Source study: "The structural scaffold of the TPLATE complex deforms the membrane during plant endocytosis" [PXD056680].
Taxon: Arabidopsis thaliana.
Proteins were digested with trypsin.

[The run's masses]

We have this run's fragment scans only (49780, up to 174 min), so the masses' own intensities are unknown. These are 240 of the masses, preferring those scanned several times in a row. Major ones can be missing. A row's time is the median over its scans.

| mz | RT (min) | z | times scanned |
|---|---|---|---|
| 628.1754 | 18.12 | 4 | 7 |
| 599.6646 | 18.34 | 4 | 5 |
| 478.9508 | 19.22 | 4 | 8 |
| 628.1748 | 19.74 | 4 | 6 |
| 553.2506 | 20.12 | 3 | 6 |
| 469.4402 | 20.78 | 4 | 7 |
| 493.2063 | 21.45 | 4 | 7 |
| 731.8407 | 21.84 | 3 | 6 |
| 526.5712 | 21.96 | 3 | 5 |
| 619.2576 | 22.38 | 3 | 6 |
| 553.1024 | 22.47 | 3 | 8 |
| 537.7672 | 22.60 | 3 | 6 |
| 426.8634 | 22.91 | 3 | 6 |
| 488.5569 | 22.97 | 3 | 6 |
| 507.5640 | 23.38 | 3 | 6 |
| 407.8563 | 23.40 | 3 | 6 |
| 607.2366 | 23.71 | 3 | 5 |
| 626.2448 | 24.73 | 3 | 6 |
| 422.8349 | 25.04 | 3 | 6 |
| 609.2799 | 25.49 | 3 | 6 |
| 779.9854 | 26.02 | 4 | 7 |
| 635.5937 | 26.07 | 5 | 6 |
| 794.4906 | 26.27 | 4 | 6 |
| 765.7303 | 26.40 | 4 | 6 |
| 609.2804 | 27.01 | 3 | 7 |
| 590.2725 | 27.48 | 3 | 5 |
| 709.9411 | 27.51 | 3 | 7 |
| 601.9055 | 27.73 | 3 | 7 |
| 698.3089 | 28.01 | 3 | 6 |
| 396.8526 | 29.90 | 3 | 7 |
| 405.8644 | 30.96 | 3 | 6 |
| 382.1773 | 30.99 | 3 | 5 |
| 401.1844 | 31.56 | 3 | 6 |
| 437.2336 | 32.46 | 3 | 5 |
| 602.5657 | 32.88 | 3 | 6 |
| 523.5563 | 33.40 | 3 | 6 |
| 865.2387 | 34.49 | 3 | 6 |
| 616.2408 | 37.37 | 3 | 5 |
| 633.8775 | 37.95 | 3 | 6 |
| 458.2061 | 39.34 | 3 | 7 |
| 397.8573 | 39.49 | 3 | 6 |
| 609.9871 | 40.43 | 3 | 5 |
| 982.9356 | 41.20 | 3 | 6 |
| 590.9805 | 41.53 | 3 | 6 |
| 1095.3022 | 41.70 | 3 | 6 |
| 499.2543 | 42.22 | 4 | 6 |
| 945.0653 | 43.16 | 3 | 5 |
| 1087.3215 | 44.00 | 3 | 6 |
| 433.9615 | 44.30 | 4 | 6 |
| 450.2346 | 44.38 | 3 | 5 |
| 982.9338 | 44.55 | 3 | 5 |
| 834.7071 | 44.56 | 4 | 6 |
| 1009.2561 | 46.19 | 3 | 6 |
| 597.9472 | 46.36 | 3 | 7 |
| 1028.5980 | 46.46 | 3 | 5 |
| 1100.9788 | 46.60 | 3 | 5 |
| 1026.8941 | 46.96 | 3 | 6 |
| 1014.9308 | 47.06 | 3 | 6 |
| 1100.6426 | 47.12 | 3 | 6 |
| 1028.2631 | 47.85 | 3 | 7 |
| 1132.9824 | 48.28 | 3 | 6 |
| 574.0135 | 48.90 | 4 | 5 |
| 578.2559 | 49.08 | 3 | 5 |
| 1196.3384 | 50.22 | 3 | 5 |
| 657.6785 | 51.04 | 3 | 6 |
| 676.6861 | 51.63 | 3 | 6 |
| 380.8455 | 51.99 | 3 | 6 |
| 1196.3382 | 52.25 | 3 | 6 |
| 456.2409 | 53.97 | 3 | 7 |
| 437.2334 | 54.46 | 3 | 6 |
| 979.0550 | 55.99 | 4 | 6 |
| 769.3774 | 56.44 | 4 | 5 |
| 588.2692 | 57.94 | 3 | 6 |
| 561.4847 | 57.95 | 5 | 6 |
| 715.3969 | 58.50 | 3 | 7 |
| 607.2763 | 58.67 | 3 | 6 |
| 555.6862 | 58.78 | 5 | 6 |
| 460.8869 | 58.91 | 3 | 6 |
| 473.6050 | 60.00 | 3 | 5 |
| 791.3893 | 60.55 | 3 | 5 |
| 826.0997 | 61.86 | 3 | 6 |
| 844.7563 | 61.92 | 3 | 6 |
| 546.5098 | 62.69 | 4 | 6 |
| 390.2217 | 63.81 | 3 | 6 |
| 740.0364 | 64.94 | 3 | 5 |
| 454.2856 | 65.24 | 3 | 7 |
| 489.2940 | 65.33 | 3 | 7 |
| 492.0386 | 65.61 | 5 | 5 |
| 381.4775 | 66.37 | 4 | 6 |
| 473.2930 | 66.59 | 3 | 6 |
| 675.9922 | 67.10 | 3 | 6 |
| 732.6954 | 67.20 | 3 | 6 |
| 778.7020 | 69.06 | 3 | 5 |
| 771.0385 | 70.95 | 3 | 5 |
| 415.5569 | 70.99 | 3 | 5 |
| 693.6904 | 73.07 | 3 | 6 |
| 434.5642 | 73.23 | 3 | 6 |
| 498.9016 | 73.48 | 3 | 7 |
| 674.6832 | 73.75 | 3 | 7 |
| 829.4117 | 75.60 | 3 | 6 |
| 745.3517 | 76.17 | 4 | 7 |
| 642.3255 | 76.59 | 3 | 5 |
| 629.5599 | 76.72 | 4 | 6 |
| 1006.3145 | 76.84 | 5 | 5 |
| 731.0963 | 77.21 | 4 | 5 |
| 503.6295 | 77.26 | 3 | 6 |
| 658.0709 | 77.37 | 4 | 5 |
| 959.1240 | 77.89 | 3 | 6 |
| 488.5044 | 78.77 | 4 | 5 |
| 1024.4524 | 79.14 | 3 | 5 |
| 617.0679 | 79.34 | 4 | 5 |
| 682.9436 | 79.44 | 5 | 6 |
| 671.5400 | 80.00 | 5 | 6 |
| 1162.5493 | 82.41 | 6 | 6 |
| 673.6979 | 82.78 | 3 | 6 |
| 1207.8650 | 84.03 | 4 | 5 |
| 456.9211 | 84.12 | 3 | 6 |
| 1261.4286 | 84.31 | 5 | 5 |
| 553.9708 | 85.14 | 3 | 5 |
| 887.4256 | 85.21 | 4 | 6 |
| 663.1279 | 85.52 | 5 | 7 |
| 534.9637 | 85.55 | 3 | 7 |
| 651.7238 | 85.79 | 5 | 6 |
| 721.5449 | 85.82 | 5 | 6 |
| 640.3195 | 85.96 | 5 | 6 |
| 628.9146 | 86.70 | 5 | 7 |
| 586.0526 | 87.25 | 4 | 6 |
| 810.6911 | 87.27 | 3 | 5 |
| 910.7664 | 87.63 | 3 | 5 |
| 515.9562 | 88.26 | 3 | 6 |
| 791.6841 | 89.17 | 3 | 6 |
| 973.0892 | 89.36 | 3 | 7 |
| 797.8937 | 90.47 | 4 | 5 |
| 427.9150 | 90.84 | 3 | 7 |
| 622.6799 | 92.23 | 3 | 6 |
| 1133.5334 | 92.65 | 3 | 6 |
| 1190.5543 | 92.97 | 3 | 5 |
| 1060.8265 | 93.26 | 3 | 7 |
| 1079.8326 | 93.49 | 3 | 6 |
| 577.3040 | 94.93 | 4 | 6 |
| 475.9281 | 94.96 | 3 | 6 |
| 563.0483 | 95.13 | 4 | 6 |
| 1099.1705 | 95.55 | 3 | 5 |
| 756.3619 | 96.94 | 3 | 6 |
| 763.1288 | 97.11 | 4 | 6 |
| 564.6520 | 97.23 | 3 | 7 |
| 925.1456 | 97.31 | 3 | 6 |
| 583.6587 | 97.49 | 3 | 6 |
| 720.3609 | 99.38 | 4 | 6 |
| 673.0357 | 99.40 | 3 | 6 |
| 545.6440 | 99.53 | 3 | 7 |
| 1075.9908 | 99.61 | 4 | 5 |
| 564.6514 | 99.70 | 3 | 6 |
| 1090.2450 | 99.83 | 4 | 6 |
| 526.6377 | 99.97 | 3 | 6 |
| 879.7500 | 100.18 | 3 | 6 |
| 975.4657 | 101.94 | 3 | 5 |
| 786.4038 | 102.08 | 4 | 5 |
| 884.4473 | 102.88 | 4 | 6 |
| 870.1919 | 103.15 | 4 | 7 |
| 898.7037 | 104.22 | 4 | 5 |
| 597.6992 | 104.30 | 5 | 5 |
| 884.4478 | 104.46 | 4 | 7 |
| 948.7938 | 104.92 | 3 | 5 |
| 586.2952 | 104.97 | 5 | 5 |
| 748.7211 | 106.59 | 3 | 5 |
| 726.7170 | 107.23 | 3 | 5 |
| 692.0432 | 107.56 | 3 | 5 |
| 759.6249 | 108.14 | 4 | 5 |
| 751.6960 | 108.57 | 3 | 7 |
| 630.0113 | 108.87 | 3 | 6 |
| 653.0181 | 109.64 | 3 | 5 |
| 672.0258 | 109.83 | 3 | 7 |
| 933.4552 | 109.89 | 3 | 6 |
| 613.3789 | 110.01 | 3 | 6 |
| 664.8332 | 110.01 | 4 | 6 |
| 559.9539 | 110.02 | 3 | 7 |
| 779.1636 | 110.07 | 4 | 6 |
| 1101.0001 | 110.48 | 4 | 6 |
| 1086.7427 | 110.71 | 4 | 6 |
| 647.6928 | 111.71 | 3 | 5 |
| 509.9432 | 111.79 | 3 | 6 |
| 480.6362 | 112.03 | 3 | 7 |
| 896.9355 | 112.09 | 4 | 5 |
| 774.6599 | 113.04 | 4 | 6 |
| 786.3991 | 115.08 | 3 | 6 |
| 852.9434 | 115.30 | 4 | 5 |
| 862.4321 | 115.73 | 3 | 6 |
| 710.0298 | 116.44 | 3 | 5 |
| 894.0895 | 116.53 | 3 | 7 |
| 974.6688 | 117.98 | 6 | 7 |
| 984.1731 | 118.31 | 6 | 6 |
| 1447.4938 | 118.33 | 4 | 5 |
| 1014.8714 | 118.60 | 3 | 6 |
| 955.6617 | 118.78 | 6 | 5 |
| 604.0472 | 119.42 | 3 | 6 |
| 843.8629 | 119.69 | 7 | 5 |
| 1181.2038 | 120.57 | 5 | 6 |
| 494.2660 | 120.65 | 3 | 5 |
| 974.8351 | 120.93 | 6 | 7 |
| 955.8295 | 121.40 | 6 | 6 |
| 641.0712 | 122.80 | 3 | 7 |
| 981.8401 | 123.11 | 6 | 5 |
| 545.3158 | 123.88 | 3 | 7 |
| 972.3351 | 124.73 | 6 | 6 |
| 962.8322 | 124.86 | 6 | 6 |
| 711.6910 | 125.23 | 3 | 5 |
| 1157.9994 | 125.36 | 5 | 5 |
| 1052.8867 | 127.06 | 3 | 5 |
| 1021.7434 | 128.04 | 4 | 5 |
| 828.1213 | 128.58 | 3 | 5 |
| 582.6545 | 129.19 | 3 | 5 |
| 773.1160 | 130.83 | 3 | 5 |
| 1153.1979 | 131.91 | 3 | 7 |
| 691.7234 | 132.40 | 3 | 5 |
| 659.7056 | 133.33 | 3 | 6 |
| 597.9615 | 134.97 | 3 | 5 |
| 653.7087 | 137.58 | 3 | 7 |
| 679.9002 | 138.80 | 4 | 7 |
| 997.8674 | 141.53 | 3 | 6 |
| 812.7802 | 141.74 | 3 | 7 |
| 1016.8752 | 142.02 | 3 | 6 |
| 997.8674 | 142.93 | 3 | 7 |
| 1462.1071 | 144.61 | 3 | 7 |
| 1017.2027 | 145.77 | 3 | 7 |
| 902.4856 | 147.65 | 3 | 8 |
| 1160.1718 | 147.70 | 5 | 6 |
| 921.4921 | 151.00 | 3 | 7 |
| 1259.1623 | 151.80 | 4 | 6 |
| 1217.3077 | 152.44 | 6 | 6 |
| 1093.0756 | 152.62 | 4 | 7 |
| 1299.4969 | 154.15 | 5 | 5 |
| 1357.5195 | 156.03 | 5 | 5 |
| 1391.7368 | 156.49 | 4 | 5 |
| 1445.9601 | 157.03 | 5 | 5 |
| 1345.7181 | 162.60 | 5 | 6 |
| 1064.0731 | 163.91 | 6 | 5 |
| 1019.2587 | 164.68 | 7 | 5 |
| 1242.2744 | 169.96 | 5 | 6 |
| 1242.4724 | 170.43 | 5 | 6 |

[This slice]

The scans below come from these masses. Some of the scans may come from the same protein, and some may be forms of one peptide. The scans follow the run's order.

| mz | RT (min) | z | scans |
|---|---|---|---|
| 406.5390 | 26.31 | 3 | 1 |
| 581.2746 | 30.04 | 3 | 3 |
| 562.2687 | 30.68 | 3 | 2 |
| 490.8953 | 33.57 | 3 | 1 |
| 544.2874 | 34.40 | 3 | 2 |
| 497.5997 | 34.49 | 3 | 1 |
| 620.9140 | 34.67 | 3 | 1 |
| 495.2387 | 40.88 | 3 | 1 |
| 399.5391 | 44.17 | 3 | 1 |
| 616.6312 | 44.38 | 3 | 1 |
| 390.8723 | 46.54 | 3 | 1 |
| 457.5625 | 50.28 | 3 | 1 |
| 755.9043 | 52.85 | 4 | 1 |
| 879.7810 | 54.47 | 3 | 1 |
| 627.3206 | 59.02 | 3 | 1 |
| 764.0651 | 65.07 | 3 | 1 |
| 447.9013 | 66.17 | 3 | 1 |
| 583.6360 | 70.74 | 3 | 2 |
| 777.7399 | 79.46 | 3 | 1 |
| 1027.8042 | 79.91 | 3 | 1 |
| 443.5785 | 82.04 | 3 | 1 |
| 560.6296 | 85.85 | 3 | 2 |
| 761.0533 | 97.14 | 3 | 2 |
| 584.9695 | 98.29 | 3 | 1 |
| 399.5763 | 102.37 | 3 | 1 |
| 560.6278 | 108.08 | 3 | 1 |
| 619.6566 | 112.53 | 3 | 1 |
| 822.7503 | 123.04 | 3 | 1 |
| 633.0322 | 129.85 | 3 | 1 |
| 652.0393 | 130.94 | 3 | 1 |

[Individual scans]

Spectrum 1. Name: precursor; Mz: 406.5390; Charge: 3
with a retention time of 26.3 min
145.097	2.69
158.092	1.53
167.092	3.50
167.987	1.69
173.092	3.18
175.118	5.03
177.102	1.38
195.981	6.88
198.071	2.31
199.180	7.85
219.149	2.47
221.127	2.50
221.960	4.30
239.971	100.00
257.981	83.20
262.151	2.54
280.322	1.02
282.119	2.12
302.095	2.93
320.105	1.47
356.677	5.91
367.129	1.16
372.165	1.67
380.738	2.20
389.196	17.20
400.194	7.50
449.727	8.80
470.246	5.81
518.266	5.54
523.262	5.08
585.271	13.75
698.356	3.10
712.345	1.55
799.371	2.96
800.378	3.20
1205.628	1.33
Sequence: ATFVSH[Carbamidomethyl]GNTAR
Reliability: 0.75
From: Stearoyl-[acyl-carrier-protein] 9-desaturase 6, chloroplastic (S-ACP-DES6, Q84VY3), if the peptide is right
Ions assigned: y1 at 175.118, y5 at 518.266, y6 at 712.345, y6^2+ at 356.677, y7 at 799.371, y7^2+ at 400.194, y8^2+ at 449.727, y9^2+ at 523.262, b2 at 173.092, y1-NH3 at 158.092, a2 at 145.097

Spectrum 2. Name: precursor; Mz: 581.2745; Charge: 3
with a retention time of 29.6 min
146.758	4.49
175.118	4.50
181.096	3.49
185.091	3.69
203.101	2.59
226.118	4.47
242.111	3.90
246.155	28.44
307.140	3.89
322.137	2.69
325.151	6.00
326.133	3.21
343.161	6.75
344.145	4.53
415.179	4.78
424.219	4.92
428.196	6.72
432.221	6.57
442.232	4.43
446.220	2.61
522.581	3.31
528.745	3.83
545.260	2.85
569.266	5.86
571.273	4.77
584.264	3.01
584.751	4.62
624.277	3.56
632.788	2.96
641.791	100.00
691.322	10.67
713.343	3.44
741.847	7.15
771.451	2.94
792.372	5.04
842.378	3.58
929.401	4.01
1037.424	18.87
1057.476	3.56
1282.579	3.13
Sequence: GTTTVPQQSH[Carbamidomethyl]TDADAR
Reliability: 0.65
Other candidates: GTTTVPQQSHTD[Carbamidomethyl]ADAR - 0.10
Same sequence; the site is what is uncertain.
From: Transcription initiation factor TFIID subunit 6b (TAF6B, F4HVA6), if the peptide is right
Ions assigned (top candidate): y1 at 175.118, y2 at 246.155, y3^2+ at 181.096, y4 at 432.221, y7 at 842.378, y8 at 929.401, y9 at 1057.476, y11 at 1282.579, y11^2+ at 641.791, y13^2+ at 741.847, y14^2+ at 792.372, b13^2+ at 691.322, y10-H2O^2+ at 584.264, y10-NH3^2+ at 584.751, y11-H2O^2+ at 632.788, b3-H2O at 242.111, b4-H2O at 343.161, b5-H2O at 442.232, internal TT-H2O at 185.091, internal TT at 203.101, internal PQ at 226.118

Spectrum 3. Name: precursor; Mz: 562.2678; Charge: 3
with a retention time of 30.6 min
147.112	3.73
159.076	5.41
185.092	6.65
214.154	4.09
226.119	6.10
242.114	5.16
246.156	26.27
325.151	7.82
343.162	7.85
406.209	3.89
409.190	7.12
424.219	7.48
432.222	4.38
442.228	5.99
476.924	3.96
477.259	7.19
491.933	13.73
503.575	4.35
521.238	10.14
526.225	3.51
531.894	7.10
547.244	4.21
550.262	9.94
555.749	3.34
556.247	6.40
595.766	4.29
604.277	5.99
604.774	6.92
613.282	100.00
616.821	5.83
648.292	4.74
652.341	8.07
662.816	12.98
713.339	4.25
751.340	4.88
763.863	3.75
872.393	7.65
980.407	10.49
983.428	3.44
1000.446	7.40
Sequence: GTTTVPQQSHTDADAR
Reliability: 0.99
From: Transcription initiation factor TFIID subunit 6b (TAF6B, F4HVA6)
Ions assigned: y2 at 246.156, y4 at 432.222, y5 at 547.244, y6 at 648.292, y8 at 872.393, y9 at 1000.446, y11^2+ at 613.282, y13^2+ at 713.339, y14^2+ at 763.863, b2 at 159.076, b13^2+ at 662.816, y9-NH3 at 983.428, y10-H2O^2+ at 555.749, y10-NH3^2+ at 556.247, y11-H2O^2+ at 604.277, y11-NH3^2+ at 604.774, b3-H2O at 242.114, b4-H2O at 343.162, b5-H2O at 442.228, internal PQ at 226.119

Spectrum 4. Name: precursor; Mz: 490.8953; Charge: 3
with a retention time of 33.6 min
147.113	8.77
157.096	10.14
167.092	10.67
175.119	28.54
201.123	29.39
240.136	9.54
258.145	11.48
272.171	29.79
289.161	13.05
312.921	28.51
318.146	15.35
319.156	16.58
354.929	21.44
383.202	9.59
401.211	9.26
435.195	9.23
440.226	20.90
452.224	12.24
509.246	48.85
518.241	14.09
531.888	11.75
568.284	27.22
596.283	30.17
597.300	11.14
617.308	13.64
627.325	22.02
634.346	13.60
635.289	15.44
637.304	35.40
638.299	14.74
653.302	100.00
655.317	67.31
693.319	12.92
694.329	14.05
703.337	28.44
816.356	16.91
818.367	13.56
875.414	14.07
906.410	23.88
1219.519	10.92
Sequence: [Carbamidomethyl]-RPEQSYGSGYGGR
Reliability: 0.70
From: Uncharacterized protein At5g39570 (At5g39570, Q9FKA5), if the peptide is right
Ions assigned: y1 at 175.119, y3 at 289.161, y4 at 452.224, y5 at 509.246, y6 at 596.283, y7 at 653.302, y8 at 816.356, b3 at 440.226, b4 at 568.284, b5 at 655.317, b6 at 818.367, b7 at 875.414, y4-NH3 at 435.195, y7-H2O at 635.289, y7-H2O^2+ at 318.146, b5-H2O at 637.304, b5-NH3 at 638.299, b5-H2O^2+ at 319.156, a5 at 627.325

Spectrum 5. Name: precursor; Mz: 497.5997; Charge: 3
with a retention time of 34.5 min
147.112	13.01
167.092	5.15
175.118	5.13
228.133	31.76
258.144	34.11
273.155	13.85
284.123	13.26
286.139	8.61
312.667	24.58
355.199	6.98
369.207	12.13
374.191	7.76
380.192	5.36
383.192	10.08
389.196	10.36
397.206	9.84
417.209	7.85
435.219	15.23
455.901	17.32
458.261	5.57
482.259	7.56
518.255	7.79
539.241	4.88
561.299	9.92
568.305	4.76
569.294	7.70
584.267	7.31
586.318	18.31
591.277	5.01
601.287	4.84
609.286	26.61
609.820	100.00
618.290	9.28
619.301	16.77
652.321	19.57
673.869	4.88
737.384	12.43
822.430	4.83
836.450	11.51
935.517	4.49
Sequence: [Carbamidomethyl]-SKPGEVVKPDSYK
Reliability: 0.85
From: Chaperone protein dnaJ 2 (ATJ2, P42825)
Ions assigned: y1 at 147.112, y3 at 397.206, y5 at 609.286, y6 at 737.384, y7 at 836.450, y8 at 935.517, y10^2+ at 561.299, y11^2+ at 609.820, y12^2+ at 673.869, b2 at 273.155, y5-H2O at 591.277, b5-NH3 at 539.241, internal PGE at 284.123, internal GEV at 286.139, internal PGEV at 383.192, internal PGEVV at 482.259

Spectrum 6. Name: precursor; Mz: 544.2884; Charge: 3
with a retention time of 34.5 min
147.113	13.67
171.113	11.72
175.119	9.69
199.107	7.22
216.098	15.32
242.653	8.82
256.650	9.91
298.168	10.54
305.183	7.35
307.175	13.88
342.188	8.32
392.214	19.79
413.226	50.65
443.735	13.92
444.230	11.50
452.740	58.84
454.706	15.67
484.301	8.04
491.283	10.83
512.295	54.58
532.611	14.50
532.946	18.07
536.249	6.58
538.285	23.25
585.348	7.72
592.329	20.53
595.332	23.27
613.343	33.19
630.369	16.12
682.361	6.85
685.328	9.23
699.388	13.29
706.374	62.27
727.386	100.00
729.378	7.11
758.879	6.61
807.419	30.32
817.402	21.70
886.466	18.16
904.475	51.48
Sequence: [Carbamidomethyl]-RQAVTNPTNTVSGTK
Reliability: 0.75
From: Heat shock 70 kDa protein 10, mitochondrial (HSP70-10, Q9LDZ0), if the peptide is right
Ions assigned: y1 at 147.113, y3 at 305.183, y4 at 392.214, y5 at 491.283, y6 at 592.329, y7 at 706.374, y8 at 807.419, y9 at 904.475, y9^2+ at 452.740, b2 at 342.188, b3 at 413.226, b4 at 512.295, b4^2+ at 256.650, b5 at 613.343, b5^2+ at 307.175, b6 at 727.386, y9-H2O at 886.466, y9-H2O^2+ at 443.735, y9-NH3^2+ at 444.230, b5-H2O at 595.332, b5-H2O^2+ at 298.168, a4 at 484.301, a5 at 585.348, a6 at 699.388, precursor-H2O^3+ at 538.285, internal AV at 171.113, internal PT at 199.107, internal TN at 216.098

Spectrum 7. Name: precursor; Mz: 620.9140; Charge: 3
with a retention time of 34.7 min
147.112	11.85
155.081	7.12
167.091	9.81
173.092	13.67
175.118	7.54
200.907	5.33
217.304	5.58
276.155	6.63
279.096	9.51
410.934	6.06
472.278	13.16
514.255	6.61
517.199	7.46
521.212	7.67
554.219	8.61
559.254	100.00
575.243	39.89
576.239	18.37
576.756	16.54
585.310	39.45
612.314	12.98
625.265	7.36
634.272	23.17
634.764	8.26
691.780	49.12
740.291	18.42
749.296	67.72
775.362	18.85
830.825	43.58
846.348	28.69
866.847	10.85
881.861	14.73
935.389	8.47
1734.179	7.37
Sequence: EAYDDDEEDH[Carbamidomethyl]PGGAQR
Reliability: 0.25
Other candidates: EAYDDDE[Carbamidomethyl]EDHPGGAQR - 0.05; EAYDDDEE[Carbamidomethyl]DHPGGAQR - 0.05
Same sequence; the site is what is uncertain.
From: Chaperone protein dnaJ 2 (ATJ2, P42825), if the peptide is right
Ions assigned (top candidate): y1 at 175.118, y6 at 585.310, y10^2+ at 576.756, y11^2+ at 634.272, y12^2+ at 691.780, y13^2+ at 749.296, y14^2+ at 830.825, y14^3+ at 554.219, y11-H2O^2+ at 625.265, y13-H2O^2+ at 740.291, a2 at 173.092, internal PG at 155.081, internal YD at 279.096

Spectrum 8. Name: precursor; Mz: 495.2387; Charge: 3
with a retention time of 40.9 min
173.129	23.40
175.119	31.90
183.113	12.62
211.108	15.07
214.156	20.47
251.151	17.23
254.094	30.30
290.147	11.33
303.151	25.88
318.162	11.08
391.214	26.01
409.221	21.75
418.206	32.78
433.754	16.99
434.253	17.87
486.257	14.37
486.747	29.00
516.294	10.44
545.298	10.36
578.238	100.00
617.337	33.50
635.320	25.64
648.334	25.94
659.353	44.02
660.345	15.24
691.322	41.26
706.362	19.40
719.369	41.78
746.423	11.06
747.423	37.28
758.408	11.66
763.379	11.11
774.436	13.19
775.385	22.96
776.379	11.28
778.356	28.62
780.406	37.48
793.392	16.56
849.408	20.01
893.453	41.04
Sequence: IHSAPEASLC[Carbamidomethyl]QDR
Reliability: 0.99
From: Protein kinase domain-containing protein (At1g16270, A0A5S9UQU0)
Ions assigned: y1 at 175.119, y2 at 290.147, y3 at 418.206, y4 at 578.238, y5 at 691.322, y6 at 778.356, b2 at 251.151, b4 at 409.221, b6 at 635.320, b6^2+ at 318.162, b7 at 706.362, b8 at 793.392, b4-H2O at 391.214

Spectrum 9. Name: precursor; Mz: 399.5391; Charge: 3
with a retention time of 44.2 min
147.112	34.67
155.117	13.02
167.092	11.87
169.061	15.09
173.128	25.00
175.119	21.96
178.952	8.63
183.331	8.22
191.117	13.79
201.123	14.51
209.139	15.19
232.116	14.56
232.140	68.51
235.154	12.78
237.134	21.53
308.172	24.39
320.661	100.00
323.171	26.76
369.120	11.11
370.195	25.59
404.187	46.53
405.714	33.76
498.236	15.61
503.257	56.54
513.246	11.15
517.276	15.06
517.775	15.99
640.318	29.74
Sequence: EGSLAVHVGDGR
Reliability: 0.99
From: Protein-L-isoaspartate O-methyltransferase 1 (PIMT1, Q42539)
Ions assigned: y1 at 175.119, y2 at 232.140, y4 at 404.187, y5 at 503.257, y6 at 640.318, y6^2+ at 320.661, y7^2+ at 370.195, y8^2+ at 405.714, b2-H2O at 169.061, internal SL-CO at 173.128, internal SL at 201.123, internal VH-CO at 209.139, internal VH at 237.134, internal AVH at 308.172

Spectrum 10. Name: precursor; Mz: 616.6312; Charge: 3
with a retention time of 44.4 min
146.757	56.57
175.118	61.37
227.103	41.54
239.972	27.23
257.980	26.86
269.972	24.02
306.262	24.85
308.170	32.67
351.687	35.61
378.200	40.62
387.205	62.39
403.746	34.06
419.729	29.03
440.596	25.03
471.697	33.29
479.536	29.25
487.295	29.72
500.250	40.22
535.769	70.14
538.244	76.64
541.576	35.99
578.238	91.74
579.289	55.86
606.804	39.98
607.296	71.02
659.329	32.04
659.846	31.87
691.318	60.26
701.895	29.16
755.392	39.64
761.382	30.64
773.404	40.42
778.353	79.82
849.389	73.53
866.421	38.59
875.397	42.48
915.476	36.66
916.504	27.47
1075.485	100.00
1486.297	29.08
Sequence: LGHIH[Carbamidomethyl]SAPEASLC[Carbamidomethyl]QDR
Reliability: 0.40
Other candidates: LGH[Carbamidomethyl]IHSAPEASLC[Carbamidomethyl]QDR - 0.20; [Carbamidomethyl]-LGHIHSAPEASLC[Carbamidomethyl]QDR - 0.10
Same sequence; the site is what is uncertain.
From: Protein kinase domain-containing protein (At1g16270, A0A5S9UQU0), if the peptide is right
Ions assigned (top candidate): y1 at 175.118, y4 at 578.238, y5 at 691.318, y6 at 778.353, y7 at 849.389, y9 at 1075.485, y9^2+ at 538.244, b3 at 308.170, b6^2+ at 351.687, b7 at 773.404, b7^2+ at 387.205, b9^2+ at 500.250, b10^2+ at 535.769, b11^2+ at 579.289, b7-H2O at 755.392, b7-H2O^2+ at 378.200, internal PE at 227.103

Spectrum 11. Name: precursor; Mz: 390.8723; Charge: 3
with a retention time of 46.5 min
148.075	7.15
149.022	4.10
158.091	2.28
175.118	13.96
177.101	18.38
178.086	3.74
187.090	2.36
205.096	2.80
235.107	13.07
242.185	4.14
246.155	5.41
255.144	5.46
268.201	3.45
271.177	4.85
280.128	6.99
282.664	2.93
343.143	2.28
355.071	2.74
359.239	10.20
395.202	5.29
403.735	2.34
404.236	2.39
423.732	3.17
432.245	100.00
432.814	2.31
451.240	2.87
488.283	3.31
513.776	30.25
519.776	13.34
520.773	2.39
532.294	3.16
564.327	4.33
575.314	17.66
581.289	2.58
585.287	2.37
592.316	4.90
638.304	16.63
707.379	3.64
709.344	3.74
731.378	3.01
Sequence: GSYRKPSYGR
Reliability: 0.99
From: Uncharacterized protein At5g39570 (At5g39570, Q9FKA5)
Ions assigned: y1 at 175.118, y3 at 395.202, y6 at 707.379, y7^2+ at 432.245, y8^2+ at 513.776, b5 at 592.316, y1-NH3 at 158.091, y7-NH3^2+ at 423.732, a3 at 280.128

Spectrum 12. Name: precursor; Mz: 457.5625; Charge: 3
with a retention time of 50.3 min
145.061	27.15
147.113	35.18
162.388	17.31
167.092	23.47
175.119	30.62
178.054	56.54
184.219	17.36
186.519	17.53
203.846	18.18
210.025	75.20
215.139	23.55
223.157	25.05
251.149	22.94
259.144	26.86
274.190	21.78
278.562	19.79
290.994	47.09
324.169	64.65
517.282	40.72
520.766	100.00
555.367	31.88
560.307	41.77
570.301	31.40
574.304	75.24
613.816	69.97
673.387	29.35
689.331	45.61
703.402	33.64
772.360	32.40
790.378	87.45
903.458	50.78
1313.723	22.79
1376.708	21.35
Sequence: GSSVHITDGPC[Carbamidomethyl]LK
Reliability: 0.99
From: Putative pectate lyase 11 (At3g27400, Q9LTZ0)
Ions assigned: y1 at 147.113, y4 at 517.282, y4^2+ at 259.144, y5 at 574.304, y6 at 689.331, y7 at 790.378, y8 at 903.458, y9^2+ at 520.766, y10^2+ at 570.301, y11^2+ at 613.816, b2 at 145.061, internal IT at 215.139, internal HI-CO at 223.157, internal HI at 251.149, internal SVH at 324.169

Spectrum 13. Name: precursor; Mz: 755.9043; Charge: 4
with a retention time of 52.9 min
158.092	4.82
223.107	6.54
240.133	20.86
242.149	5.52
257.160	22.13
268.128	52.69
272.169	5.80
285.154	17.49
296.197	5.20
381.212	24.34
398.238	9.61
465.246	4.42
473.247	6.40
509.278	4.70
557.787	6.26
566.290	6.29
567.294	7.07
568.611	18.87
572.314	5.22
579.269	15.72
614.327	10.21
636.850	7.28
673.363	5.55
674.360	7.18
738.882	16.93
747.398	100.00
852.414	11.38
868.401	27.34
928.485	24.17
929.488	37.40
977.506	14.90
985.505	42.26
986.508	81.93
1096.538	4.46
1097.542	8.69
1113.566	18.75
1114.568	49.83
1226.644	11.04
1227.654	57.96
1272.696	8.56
Sequence: no peptide assigned

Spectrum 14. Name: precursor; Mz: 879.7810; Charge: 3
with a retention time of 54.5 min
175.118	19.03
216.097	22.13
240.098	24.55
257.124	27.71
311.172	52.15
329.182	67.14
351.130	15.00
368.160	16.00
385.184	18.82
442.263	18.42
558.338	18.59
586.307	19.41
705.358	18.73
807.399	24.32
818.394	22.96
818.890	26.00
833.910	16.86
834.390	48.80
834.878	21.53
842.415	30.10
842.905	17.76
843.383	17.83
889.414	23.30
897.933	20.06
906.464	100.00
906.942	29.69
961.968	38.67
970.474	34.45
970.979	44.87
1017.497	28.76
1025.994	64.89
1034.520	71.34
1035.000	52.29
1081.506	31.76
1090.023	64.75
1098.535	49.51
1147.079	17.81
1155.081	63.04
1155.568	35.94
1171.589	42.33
Sequence: LSQIQQQQQQQQHQGQYGNVLR
Reliability: 0.90
From: Transcription initiation factor TFIID subunit 12b (TAF12B, B2C6R6)
Ions assigned: y1 at 175.118, y5 at 558.338, y8 at 906.464, y9 at 1034.520, y10 at 1171.589, y10^2+ at 586.307, y14^2+ at 842.415, y16^2+ at 970.474, y18^2+ at 1098.535, y19^2+ at 1155.081, b3 at 329.182, b4 at 442.263, y9-NH3 at 1017.497, y14-NH3^2+ at 833.910, y15-NH3^2+ at 897.933, y16-NH3^2+ at 961.968, y17-NH3^2+ at 1025.994, y18-NH3^2+ at 1090.023, b3-H2O at 311.172, internal SQ at 216.097, internal QQ at 257.124, internal QQQ at 385.184, y16^2+ iso1 at 970.979

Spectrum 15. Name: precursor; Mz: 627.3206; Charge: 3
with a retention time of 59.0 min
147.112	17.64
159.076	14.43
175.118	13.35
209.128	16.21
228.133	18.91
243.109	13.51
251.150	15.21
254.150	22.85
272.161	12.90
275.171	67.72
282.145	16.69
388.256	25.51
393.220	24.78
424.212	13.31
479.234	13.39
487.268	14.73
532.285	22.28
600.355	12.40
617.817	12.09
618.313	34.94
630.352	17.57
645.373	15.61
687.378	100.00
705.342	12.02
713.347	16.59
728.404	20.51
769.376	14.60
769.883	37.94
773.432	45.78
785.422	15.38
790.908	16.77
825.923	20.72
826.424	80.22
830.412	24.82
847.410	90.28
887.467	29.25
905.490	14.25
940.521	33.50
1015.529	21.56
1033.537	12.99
Sequence: E[Carbamidomethyl]ILHIQGGQC[Carbamidomethyl]GNQIGAK
Reliability: 0.50
Other candidates: EILH[Carbamidomethyl]IQGGQC[Carbamidomethyl]GNQIGAK - 0.10; [Carbamidomethyl]-EILHIQGGQC[Carbamidomethyl]GNQIGAK - 0.05
Same sequence; the site is what is uncertain.
From: Tubulin beta-9 chain (TUBB9, P29517) (or a close relative), if the peptide is right
Ions assigned (top candidate): y1 at 147.112, y3 at 275.171, y4 at 388.256, y6 at 630.352, y7 at 687.378, y8 at 847.410, y8^2+ at 424.212, y15^2+ at 790.908, b8 at 905.490, b9 at 1033.537, b2-H2O at 282.145, b4-H2O at 532.285, b5-H2O at 645.373, b6-H2O at 773.432, b8-H2O at 887.467, b9-H2O at 1015.529, a1 at 159.076, a2 at 272.161, internal NQ at 243.109, internal LH at 251.150

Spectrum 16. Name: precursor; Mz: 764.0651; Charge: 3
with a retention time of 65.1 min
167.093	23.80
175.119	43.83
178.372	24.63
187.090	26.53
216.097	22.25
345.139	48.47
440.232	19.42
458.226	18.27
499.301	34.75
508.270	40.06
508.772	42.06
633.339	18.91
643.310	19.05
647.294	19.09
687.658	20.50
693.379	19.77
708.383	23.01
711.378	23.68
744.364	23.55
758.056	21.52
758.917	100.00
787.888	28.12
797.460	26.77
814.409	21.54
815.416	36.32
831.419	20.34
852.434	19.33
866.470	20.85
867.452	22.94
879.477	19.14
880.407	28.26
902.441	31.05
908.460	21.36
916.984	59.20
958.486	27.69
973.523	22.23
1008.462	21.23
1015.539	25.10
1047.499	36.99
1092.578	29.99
Sequence: TGGEITSQPVEVNVVSH[Carbamidomethyl]PVQR
Reliability: 0.90
From: Actin-related protein 3 (ARP3, Q9SAF1)
Ions assigned: y1 at 175.119, y4 at 499.301, y5 at 693.379, y7 at 879.477, y9 at 1092.578, y13^2+ at 758.917, y15^2+ at 866.470, y16^2+ at 916.984, y17^2+ at 973.523, y19^3+ at 711.378, b3 at 216.097, b4 at 345.139, b5 at 458.226, y16-NH3^2+ at 908.460, precursor-H2O^3+ at 758.056

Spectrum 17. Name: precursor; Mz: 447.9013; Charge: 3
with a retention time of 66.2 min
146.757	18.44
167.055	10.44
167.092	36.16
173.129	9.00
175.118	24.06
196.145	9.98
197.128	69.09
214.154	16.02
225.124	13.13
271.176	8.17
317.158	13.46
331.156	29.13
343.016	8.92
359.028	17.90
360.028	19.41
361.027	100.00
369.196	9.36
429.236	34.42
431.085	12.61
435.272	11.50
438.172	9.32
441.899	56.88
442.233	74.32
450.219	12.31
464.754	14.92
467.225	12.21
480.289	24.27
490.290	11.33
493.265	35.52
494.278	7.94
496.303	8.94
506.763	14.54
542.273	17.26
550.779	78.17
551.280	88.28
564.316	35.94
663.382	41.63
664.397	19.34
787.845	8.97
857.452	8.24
Sequence: QLDGAH[Carbamidomethyl]VEFLR
Reliability: 0.90
From: Phospho-2-dehydro-3-deoxyheptonate aldolase 2, chloroplastic (DHS2, Q00218) (or a close relative)
Ions assigned: y1 at 175.118, y3 at 435.272, y4 at 564.316, y5 at 663.382, y6^2+ at 429.236, y7^2+ at 464.754, y8^2+ at 493.265, y9^2+ at 550.779, y2-NH3 at 271.176, b2-NH3 at 225.124, b5-H2O at 467.225, b6-H2O^2+ at 331.156, a2 at 214.154, precursor-H2O^3+ at 441.899, internal DGAH[Carbamidomethyl] at 438.172, precursor-H2O^3+ iso1 at 442.233, y9^2+ iso1 at 551.280

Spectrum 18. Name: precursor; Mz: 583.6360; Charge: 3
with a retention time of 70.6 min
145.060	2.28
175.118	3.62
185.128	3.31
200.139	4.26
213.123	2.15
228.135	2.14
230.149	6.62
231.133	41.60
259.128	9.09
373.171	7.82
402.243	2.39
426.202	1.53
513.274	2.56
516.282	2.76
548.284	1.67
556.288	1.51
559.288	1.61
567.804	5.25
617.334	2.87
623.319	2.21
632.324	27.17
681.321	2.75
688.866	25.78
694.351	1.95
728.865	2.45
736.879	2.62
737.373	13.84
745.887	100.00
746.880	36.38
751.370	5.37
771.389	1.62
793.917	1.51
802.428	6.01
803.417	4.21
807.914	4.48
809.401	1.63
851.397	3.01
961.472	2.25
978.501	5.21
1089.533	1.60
Sequence: [Carbamidomethyl]-SLDIERPTYTNLNR
Reliability: 0.85
From: Tubulin alpha-5 chain (TUBA5, B9DHQ0)
Ions assigned: y1 at 175.118, y3 at 402.243, y4 at 516.282, y5 at 617.334, y8 at 978.501, y9^2+ at 567.804, y10^2+ at 632.324, y11^2+ at 688.866, b1 at 145.060, b3 at 373.171, b6 at 771.389, y8-NH3 at 961.472, y9-NH3^2+ at 559.288, y10-H2O^2+ at 623.319, y12-H2O^2+ at 737.373, y13-H2O^2+ at 793.917, a2 at 230.149

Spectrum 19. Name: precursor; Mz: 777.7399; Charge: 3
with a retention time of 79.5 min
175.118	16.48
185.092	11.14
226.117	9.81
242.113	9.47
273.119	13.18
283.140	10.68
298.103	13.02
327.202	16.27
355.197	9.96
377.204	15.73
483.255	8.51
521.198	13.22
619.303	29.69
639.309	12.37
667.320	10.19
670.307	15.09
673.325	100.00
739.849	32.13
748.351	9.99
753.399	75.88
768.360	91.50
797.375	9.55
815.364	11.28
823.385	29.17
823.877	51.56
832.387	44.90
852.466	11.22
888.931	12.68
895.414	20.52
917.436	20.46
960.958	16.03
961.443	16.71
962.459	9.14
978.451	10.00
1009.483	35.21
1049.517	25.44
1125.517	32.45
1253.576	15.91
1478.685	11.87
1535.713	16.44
Sequence: [Carbamidomethyl]-SQPLQDAPNSSLALVPPQQQR
Reliability: 0.40
From: Protein PHYTOCHROME-DEPENDENT LATE-FLOWERING (PHL, F4IDB2), if the peptide is right
Ions assigned: y1 at 175.118, y6 at 753.399, y6^2+ at 377.204, y7 at 852.466, b2 at 273.119, b4 at 483.255, b7 at 797.375

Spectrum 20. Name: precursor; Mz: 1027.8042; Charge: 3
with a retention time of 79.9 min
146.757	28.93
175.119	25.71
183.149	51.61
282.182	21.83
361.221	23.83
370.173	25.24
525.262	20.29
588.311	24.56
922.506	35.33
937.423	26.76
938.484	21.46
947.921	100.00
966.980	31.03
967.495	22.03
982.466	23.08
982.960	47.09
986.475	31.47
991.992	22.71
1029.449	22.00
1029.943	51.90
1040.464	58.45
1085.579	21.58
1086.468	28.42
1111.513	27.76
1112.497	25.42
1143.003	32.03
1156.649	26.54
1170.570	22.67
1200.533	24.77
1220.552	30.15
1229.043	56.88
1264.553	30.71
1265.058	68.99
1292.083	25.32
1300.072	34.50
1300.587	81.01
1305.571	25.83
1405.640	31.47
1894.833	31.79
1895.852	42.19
Sequence: SANPIAAGDINYPTGYNGH[Carbamidomethyl]AGSEFGSDVSR
Reliability: 0.35
From: Protein kinase domain-containing protein (At1g16270, A0A5S9UQU0), if the peptide is right
Ions assigned: y1 at 175.119, y3 at 361.221, y10 at 1040.464, y11 at 1111.513, y12 at 1305.571, y18 at 1894.833, y18^2+ at 947.921, y19^2+ at 1029.449, y20^2+ at 1086.468, y21^2+ at 1143.003, y22^2+ at 1200.533, y23^2+ at 1229.043, y24^2+ at 1264.553, y25^2+ at 1300.072, b4 at 370.173, internal PIA at 282.182, y19^2+ iso1 at 1029.943, y24^2+ iso1 at 1265.058, y18 iso1 at 1895.852

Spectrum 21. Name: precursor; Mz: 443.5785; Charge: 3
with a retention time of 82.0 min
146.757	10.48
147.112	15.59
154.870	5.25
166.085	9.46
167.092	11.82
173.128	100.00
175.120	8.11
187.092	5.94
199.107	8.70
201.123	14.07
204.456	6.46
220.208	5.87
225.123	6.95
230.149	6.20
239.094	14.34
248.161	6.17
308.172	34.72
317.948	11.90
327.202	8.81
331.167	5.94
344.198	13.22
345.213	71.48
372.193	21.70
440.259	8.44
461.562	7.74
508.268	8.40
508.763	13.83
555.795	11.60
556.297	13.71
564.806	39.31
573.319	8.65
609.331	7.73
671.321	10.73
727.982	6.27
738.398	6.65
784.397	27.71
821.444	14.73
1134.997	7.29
Sequence: SLLH[Carbamidomethyl]TFLDPTK
Reliability: 0.90
From: Transcription initiation factor TFIID subunit 6b (TAF6B, F4HVA6)
Ions assigned: y1 at 147.112, y2 at 248.161, y3 at 345.213, y5 at 573.319, y7 at 821.444, y8^2+ at 508.268, y9^2+ at 564.806, b2 at 201.123, b5 at 609.331, y2-H2O at 230.149, y3-H2O at 327.202, y5-NH3 at 556.297, y9-H2O^2+ at 555.795, b6-H2O at 738.398, a2 at 173.128, internal PT at 199.107, internal LH[Carbamidomethyl] at 308.172

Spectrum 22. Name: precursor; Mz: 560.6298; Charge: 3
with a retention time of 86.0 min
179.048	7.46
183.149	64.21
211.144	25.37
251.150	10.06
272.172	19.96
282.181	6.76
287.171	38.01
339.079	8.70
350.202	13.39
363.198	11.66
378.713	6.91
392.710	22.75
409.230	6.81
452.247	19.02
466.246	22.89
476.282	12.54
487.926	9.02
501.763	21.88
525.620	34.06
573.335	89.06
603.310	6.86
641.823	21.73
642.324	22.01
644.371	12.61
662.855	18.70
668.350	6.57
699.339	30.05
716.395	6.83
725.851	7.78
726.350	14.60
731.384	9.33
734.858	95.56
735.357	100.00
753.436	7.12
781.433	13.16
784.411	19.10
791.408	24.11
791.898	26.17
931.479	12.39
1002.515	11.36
Sequence: LHFFM[Carbamidomethyl]VGFAPLTSR
Reliability: 0.30
Other candidates: LH[Carbamidomethyl]FFMVGFAPLTSR - 0.05
Same sequence; the site is what is uncertain.
From: Tubulin beta-9 chain (TUBB9, P29517) (or a close relative), if the peptide is right
Ions assigned (top candidate): y3 at 363.198, y4 at 476.282, y5 at 573.335, y5^2+ at 287.171, y6 at 644.371, b2 at 251.150, internal APL at 282.181

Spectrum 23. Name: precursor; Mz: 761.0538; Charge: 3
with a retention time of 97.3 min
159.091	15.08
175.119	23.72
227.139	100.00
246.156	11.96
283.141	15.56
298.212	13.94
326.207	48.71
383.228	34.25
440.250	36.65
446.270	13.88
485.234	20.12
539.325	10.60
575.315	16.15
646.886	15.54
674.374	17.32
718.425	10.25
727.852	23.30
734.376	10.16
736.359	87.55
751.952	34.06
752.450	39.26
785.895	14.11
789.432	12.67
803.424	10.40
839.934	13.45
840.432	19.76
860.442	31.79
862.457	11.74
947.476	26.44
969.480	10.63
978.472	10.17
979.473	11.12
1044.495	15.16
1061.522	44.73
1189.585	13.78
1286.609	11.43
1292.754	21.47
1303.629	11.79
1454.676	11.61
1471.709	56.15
Sequence: [Acetyl]-ALVGGVGDVPANQNSGEVESLAR
Reliability: 0.99
From: Cysteine proteinase inhibitor 6 (CYS6, Q8H0X6)
Ions assigned: y1 at 175.119, y2 at 246.156, y4 at 446.270, y5 at 575.315, y6 at 674.374, y7 at 803.424, y8 at 860.442, y9 at 947.476, y10 at 1061.522, y11 at 1189.585, y12 at 1303.629, y14 at 1471.709, y14^2+ at 736.359, y15^2+ at 785.895, y20^2+ at 978.472, b2 at 227.139, b3 at 326.207, b4 at 383.228, b5 at 440.250, y10-NH3 at 1044.495, y12-NH3 at 1286.609, y14-NH3 at 1454.676, y14-NH3^2+ at 727.852, a3 at 298.212, internal PAN at 283.141

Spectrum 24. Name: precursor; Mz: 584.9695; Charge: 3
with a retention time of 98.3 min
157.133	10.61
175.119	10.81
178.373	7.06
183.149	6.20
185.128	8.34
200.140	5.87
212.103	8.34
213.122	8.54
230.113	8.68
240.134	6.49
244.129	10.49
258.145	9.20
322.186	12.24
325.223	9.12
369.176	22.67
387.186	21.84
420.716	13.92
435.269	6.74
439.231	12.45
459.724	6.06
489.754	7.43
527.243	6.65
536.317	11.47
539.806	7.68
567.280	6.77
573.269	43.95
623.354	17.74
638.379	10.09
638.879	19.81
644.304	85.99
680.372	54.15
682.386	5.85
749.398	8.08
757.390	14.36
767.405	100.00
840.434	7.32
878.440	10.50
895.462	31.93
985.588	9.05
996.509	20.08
Sequence: [Carbamidomethyl]-VTEWALTQSGSTLFR
Reliability: 0.75
From: Transcription initiation factor TFIID subunit 6b (TAF6B, F4HVA6), if the peptide is right
Ions assigned: y1 at 175.119, y2 at 322.186, y3 at 435.269, y4 at 536.317, y5 at 623.354, y6 at 680.372, y7 at 767.405, y8 at 895.462, y9 at 996.509, b2 at 258.145, b3 at 387.186, b4 at 573.269, b5 at 644.304, b6 at 757.390, y7-H2O at 749.398, y8-NH3 at 878.440, y8-H2O^2+ at 439.231, y9-H2O^2+ at 489.754, b2-H2O at 240.134, b3-H2O at 369.176, b7-H2O at 840.434, internal AL-CO at 157.133, internal AL at 185.128, internal TQ-H2O at 212.103, internal TQ at 230.113

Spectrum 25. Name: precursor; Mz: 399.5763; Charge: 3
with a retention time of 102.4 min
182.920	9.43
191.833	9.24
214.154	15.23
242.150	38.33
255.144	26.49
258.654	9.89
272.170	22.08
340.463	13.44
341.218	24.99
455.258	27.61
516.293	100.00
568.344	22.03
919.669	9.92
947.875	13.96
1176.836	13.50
Sequence: [Carbamidomethyl]-LAVNLIPFPR
Reliability: 0.70
From: Tubulin beta-9 chain (TUBB9, P29517) (or a close relative), if the peptide is right
Ions assigned: y2 at 272.170, y4 at 516.293, y4^2+ at 258.654, b2 at 242.150, b3 at 341.218, b4 at 455.258, b5 at 568.344, y2-NH3 at 255.144, a2 at 214.154

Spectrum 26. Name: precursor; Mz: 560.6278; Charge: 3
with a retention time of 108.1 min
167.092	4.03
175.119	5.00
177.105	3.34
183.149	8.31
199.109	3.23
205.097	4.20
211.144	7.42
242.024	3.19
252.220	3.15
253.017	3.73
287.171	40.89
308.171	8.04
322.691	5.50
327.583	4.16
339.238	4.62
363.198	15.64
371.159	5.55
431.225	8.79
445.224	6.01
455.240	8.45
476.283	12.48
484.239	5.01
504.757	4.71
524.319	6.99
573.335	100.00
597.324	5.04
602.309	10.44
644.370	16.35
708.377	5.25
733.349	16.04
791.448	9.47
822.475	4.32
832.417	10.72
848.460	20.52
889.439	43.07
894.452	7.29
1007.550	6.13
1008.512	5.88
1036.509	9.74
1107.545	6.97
Sequence: LH[Carbamidomethyl]FFMVGFAPLTSR
Reliability: 0.35
Other candidates: [Carbamidomethyl]-LHFFMVGFAPLTSR - 0.35
Same sequence; the site is what is uncertain.
From: Tubulin beta-9 chain (TUBB9, P29517) (or a close relative), if the peptide is right
Ions assigned (top candidate): y1 at 175.119, y3 at 363.198, y4 at 476.283, y5 at 573.335, y5^2+ at 287.171, y6 at 644.370, y6^2+ at 322.691, y7 at 791.448, y8 at 848.460, b2 at 308.171, b3 at 455.240, b4 at 602.309, b5 at 733.349, b6 at 832.417, b7 at 889.439, b7^2+ at 445.224, b8 at 1036.509, b9 at 1107.545, a8 at 1008.512, internal PL-CO at 183.149, internal GF at 205.097, internal PL at 211.144

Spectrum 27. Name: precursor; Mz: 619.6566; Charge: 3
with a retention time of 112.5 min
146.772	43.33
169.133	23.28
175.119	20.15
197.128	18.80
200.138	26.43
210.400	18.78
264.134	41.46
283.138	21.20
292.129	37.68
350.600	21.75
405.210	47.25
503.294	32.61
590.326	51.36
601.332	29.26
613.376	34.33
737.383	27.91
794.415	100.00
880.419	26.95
Sequence: [Carbamidomethyl]-AYLPVVESFGFSSQLR
Reliability: 0.75
From: Elongation factor 2 (LOS1, Q9ASR1), if the peptide is right
Ions assigned: y1 at 175.119, y4 at 503.294, y5 at 590.326, y6 at 737.383, y7 at 794.415, b2 at 292.129, b3 at 405.210, b5 at 601.332, a2 at 264.134, internal PV-CO at 169.133, internal PV at 197.128

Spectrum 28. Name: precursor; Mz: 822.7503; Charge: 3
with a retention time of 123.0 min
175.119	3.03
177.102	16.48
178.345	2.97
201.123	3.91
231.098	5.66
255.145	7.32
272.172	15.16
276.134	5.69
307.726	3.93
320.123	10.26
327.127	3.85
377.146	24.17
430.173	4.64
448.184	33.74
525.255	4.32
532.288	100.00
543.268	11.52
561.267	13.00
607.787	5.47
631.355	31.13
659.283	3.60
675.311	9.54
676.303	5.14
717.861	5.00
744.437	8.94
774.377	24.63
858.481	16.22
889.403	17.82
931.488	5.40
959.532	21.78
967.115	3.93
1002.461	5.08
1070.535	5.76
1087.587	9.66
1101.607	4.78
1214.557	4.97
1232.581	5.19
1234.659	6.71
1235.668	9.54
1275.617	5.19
Sequence: [Carbamidomethyl]-FDGAINVDITEFQTNLVPYPR
Reliability: 0.70
From: Tubulin alpha-5 chain (TUBA5, B9DHQ0) (or a close relative), if the peptide is right
Ions assigned: y1 at 175.119, y2 at 272.172, y4 at 532.288, y5 at 631.355, y6 at 744.437, y7 at 858.481, y8 at 959.532, y9 at 1087.587, y10 at 1234.659, b2 at 320.123, b3 at 377.146, b4 at 448.184, b5 at 561.267, b6 at 675.311, b7 at 774.377, b8 at 889.403, b11 at 1232.581, y2-NH3 at 255.145, b4-H2O at 430.173, b11-H2O at 1214.557, a1 at 177.102, internal TE at 231.098, internal FQ at 276.134, y10 iso1 at 1235.668

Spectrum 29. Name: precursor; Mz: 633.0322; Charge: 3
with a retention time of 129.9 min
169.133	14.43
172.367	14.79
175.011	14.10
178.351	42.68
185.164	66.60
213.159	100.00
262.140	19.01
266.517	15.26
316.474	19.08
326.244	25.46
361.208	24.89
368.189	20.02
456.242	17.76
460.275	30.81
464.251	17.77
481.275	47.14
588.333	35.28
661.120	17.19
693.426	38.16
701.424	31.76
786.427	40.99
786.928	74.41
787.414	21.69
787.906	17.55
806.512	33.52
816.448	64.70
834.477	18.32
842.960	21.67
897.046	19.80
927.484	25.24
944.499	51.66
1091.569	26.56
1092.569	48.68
Sequence: LVIPVGNIFQDLQVVDK
Reliability: 0.99
From: Protein-L-isoaspartate O-methyltransferase 1 (PIMT1, Q42539)
Ions assigned: y2 at 262.140, y3 at 361.208, y4 at 460.275, y5 at 588.333, y6 at 701.424, y7 at 816.448, y8 at 944.499, y9 at 1091.569, y14^2+ at 786.427, y15^2+ at 842.960, b2 at 213.159, b3 at 326.244, b7 at 693.426, b8 at 806.512, y8-NH3 at 927.484, a2 at 185.164, internal PVGN at 368.189, internal DLQV at 456.242, internal PVGNI at 481.275, y14^2+ iso1 at 786.928

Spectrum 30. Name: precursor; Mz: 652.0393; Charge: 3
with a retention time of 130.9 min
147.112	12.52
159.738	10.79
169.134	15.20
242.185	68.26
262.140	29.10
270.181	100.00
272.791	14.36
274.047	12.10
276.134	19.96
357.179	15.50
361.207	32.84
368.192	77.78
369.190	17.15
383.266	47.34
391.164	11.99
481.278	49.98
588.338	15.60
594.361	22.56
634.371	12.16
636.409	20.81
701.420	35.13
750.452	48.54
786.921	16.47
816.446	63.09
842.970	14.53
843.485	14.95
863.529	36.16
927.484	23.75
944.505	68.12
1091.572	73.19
Against scan 29, this peptide measures about 57.02 Da heavier. Shared peaks include that scan's y2, y3, y5, y6, y7, y8, y9 and y15^2+. Moved by the same mass: scan 29's b2 to 270.181, b3 to 383.266, b7 to 750.452, b8 to 863.529.
Sequence: [Carbamidomethyl]-LVIPVGNIFQDLQVVDK
Reliability: 0.70
From: Protein-L-isoaspartate O-methyltransferase 1 (PIMT1, Q42539), if the peptide is right
Ions assigned: y1 at 147.112, y2 at 262.140, y3 at 361.207, y5 at 588.338, y6 at 701.420, y7 at 816.446, y8 at 944.505, y9 at 1091.572, y15^2+ at 842.970, b2 at 270.181, b3 at 383.266, b6 at 636.409, b7 at 750.452, b8 at 863.529, y8-NH3 at 927.484, a2 at 242.185, internal FQ at 276.134, internal QDL at 357.179, internal PVGN at 368.192, internal FQD at 391.164, internal PVGNI at 481.278

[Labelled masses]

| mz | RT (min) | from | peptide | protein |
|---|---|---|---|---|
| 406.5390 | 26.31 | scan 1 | ATFVSH[Carbamidomethyl]GNTAR (uncertain) | S-ACP-DES6, if the peptide is right |
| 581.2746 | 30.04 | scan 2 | GTTTVPQQSH[Carbamidomethyl]TDADAR (uncertain) | TAF6B, if the peptide is right |
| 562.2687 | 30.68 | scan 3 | GTTTVPQQSHTDADAR | TAF6B |
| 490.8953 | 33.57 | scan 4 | [Carbamidomethyl]-RPEQSYGSGYGGR (uncertain) | At5g39570, if the peptide is right |
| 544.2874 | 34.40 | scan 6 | [Carbamidomethyl]-RQAVTNPTNTVSGTK (uncertain) | HSP70-10, if the peptide is right |
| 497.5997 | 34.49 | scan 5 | [Carbamidomethyl]-SKPGEVVKPDSYK | ATJ2 |
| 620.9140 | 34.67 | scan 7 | EAYDDDEEDH[Carbamidomethyl]PGGAQR (only a guess) | ATJ2, if the peptide is right |
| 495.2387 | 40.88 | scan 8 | IHSAPEASLC[Carbamidomethyl]QDR | Protein kinase domain-containing protein (A0A5S9UQU0) |
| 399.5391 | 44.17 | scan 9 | EGSLAVHVGDGR | PIMT1 |
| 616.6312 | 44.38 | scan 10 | LGHIH[Carbamidomethyl]SAPEASLC[Carbamidomethyl]QDR (only a guess) | Protein kinase domain-containing protein (A0A5S9UQU0), if the peptide is right |
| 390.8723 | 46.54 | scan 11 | GSYRKPSYGR | At5g39570 |
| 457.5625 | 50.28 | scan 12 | GSSVHITDGPC[Carbamidomethyl]LK | At3g27400 |
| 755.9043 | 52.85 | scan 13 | unknown | - |
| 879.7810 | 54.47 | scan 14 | LSQIQQQQQQQQHQGQYGNVLR | TAF12B |
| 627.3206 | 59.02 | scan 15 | E[Carbamidomethyl]ILHIQGGQC[Carbamidomethyl]GNQIGAK (only a guess) | TUBB9 (or a close relative), if the peptide is right |
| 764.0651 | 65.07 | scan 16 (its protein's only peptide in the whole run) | TGGEITSQPVEVNVVSH[Carbamidomethyl]PVQR | ARP3 (rests on one peptide) |
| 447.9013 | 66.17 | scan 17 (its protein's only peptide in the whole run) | QLDGAH[Carbamidomethyl]VEFLR | DHS2 (or a close relative) (rests on one peptide) |
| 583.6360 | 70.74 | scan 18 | [Carbamidomethyl]-SLDIERPTYTNLNR | TUBA5 |
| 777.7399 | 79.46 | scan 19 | [Carbamidomethyl]-SQPLQDAPNSSLALVPPQQQR (only a guess) | PHL, if the peptide is right |
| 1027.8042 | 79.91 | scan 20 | SANPIAAGDINYPTGYNGH[Carbamidomethyl]AGSEFGSDVSR (only a guess) | Protein kinase domain-containing protein (A0A5S9UQU0), if the peptide is right |
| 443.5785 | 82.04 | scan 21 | SLLH[Carbamidomethyl]TFLDPTK | TAF6B |
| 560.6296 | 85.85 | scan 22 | LHFFM[Carbamidomethyl]VGFAPLTSR (only a guess) | TUBB9 (or a close relative), if the peptide is right |
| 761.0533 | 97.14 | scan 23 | [Acetyl]-ALVGGVGDVPANQNSGEVESLAR | CYS6 |
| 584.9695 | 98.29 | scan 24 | [Carbamidomethyl]-VTEWALTQSGSTLFR (uncertain) | TAF6B, if the peptide is right |
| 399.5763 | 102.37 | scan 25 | [Carbamidomethyl]-LAVNLIPFPR (uncertain) | TUBB9 (or a close relative), if the peptide is right |
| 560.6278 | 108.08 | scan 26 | LH[Carbamidomethyl]FFMVGFAPLTSR (only a guess) | TUBB9 (or a close relative), if the peptide is right |
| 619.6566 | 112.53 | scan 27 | [Carbamidomethyl]-AYLPVVESFGFSSQLR (uncertain) | LOS1, if the peptide is right |
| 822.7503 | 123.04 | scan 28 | [Carbamidomethyl]-FDGAINVDITEFQTNLVPYPR (uncertain) | TUBA5 (or a close relative), if the peptide is right |
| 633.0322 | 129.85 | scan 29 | LVIPVGNIFQDLQVVDK | PIMT1 |
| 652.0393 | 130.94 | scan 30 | [Carbamidomethyl]-LVIPVGNIFQDLQVVDK (uncertain) | PIMT1, if the peptide is right |

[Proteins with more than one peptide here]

- Scans 3 and 21: 2 peptides of Transcription initiation factor TFIID subunit 6b (TAF6B, F4HVA6). These scans cover residues 320-330 and 464-479 of its 527 residues. Scans 2 and 24 may belong here too.
- Scans 9 and 29: 2 peptides of Protein-L-isoaspartate O-methyltransferase 1 (PIMT1, Q42539). These scans cover residues 139-150 and 185-201 of its 230 residues. Scan 30 may belong here too.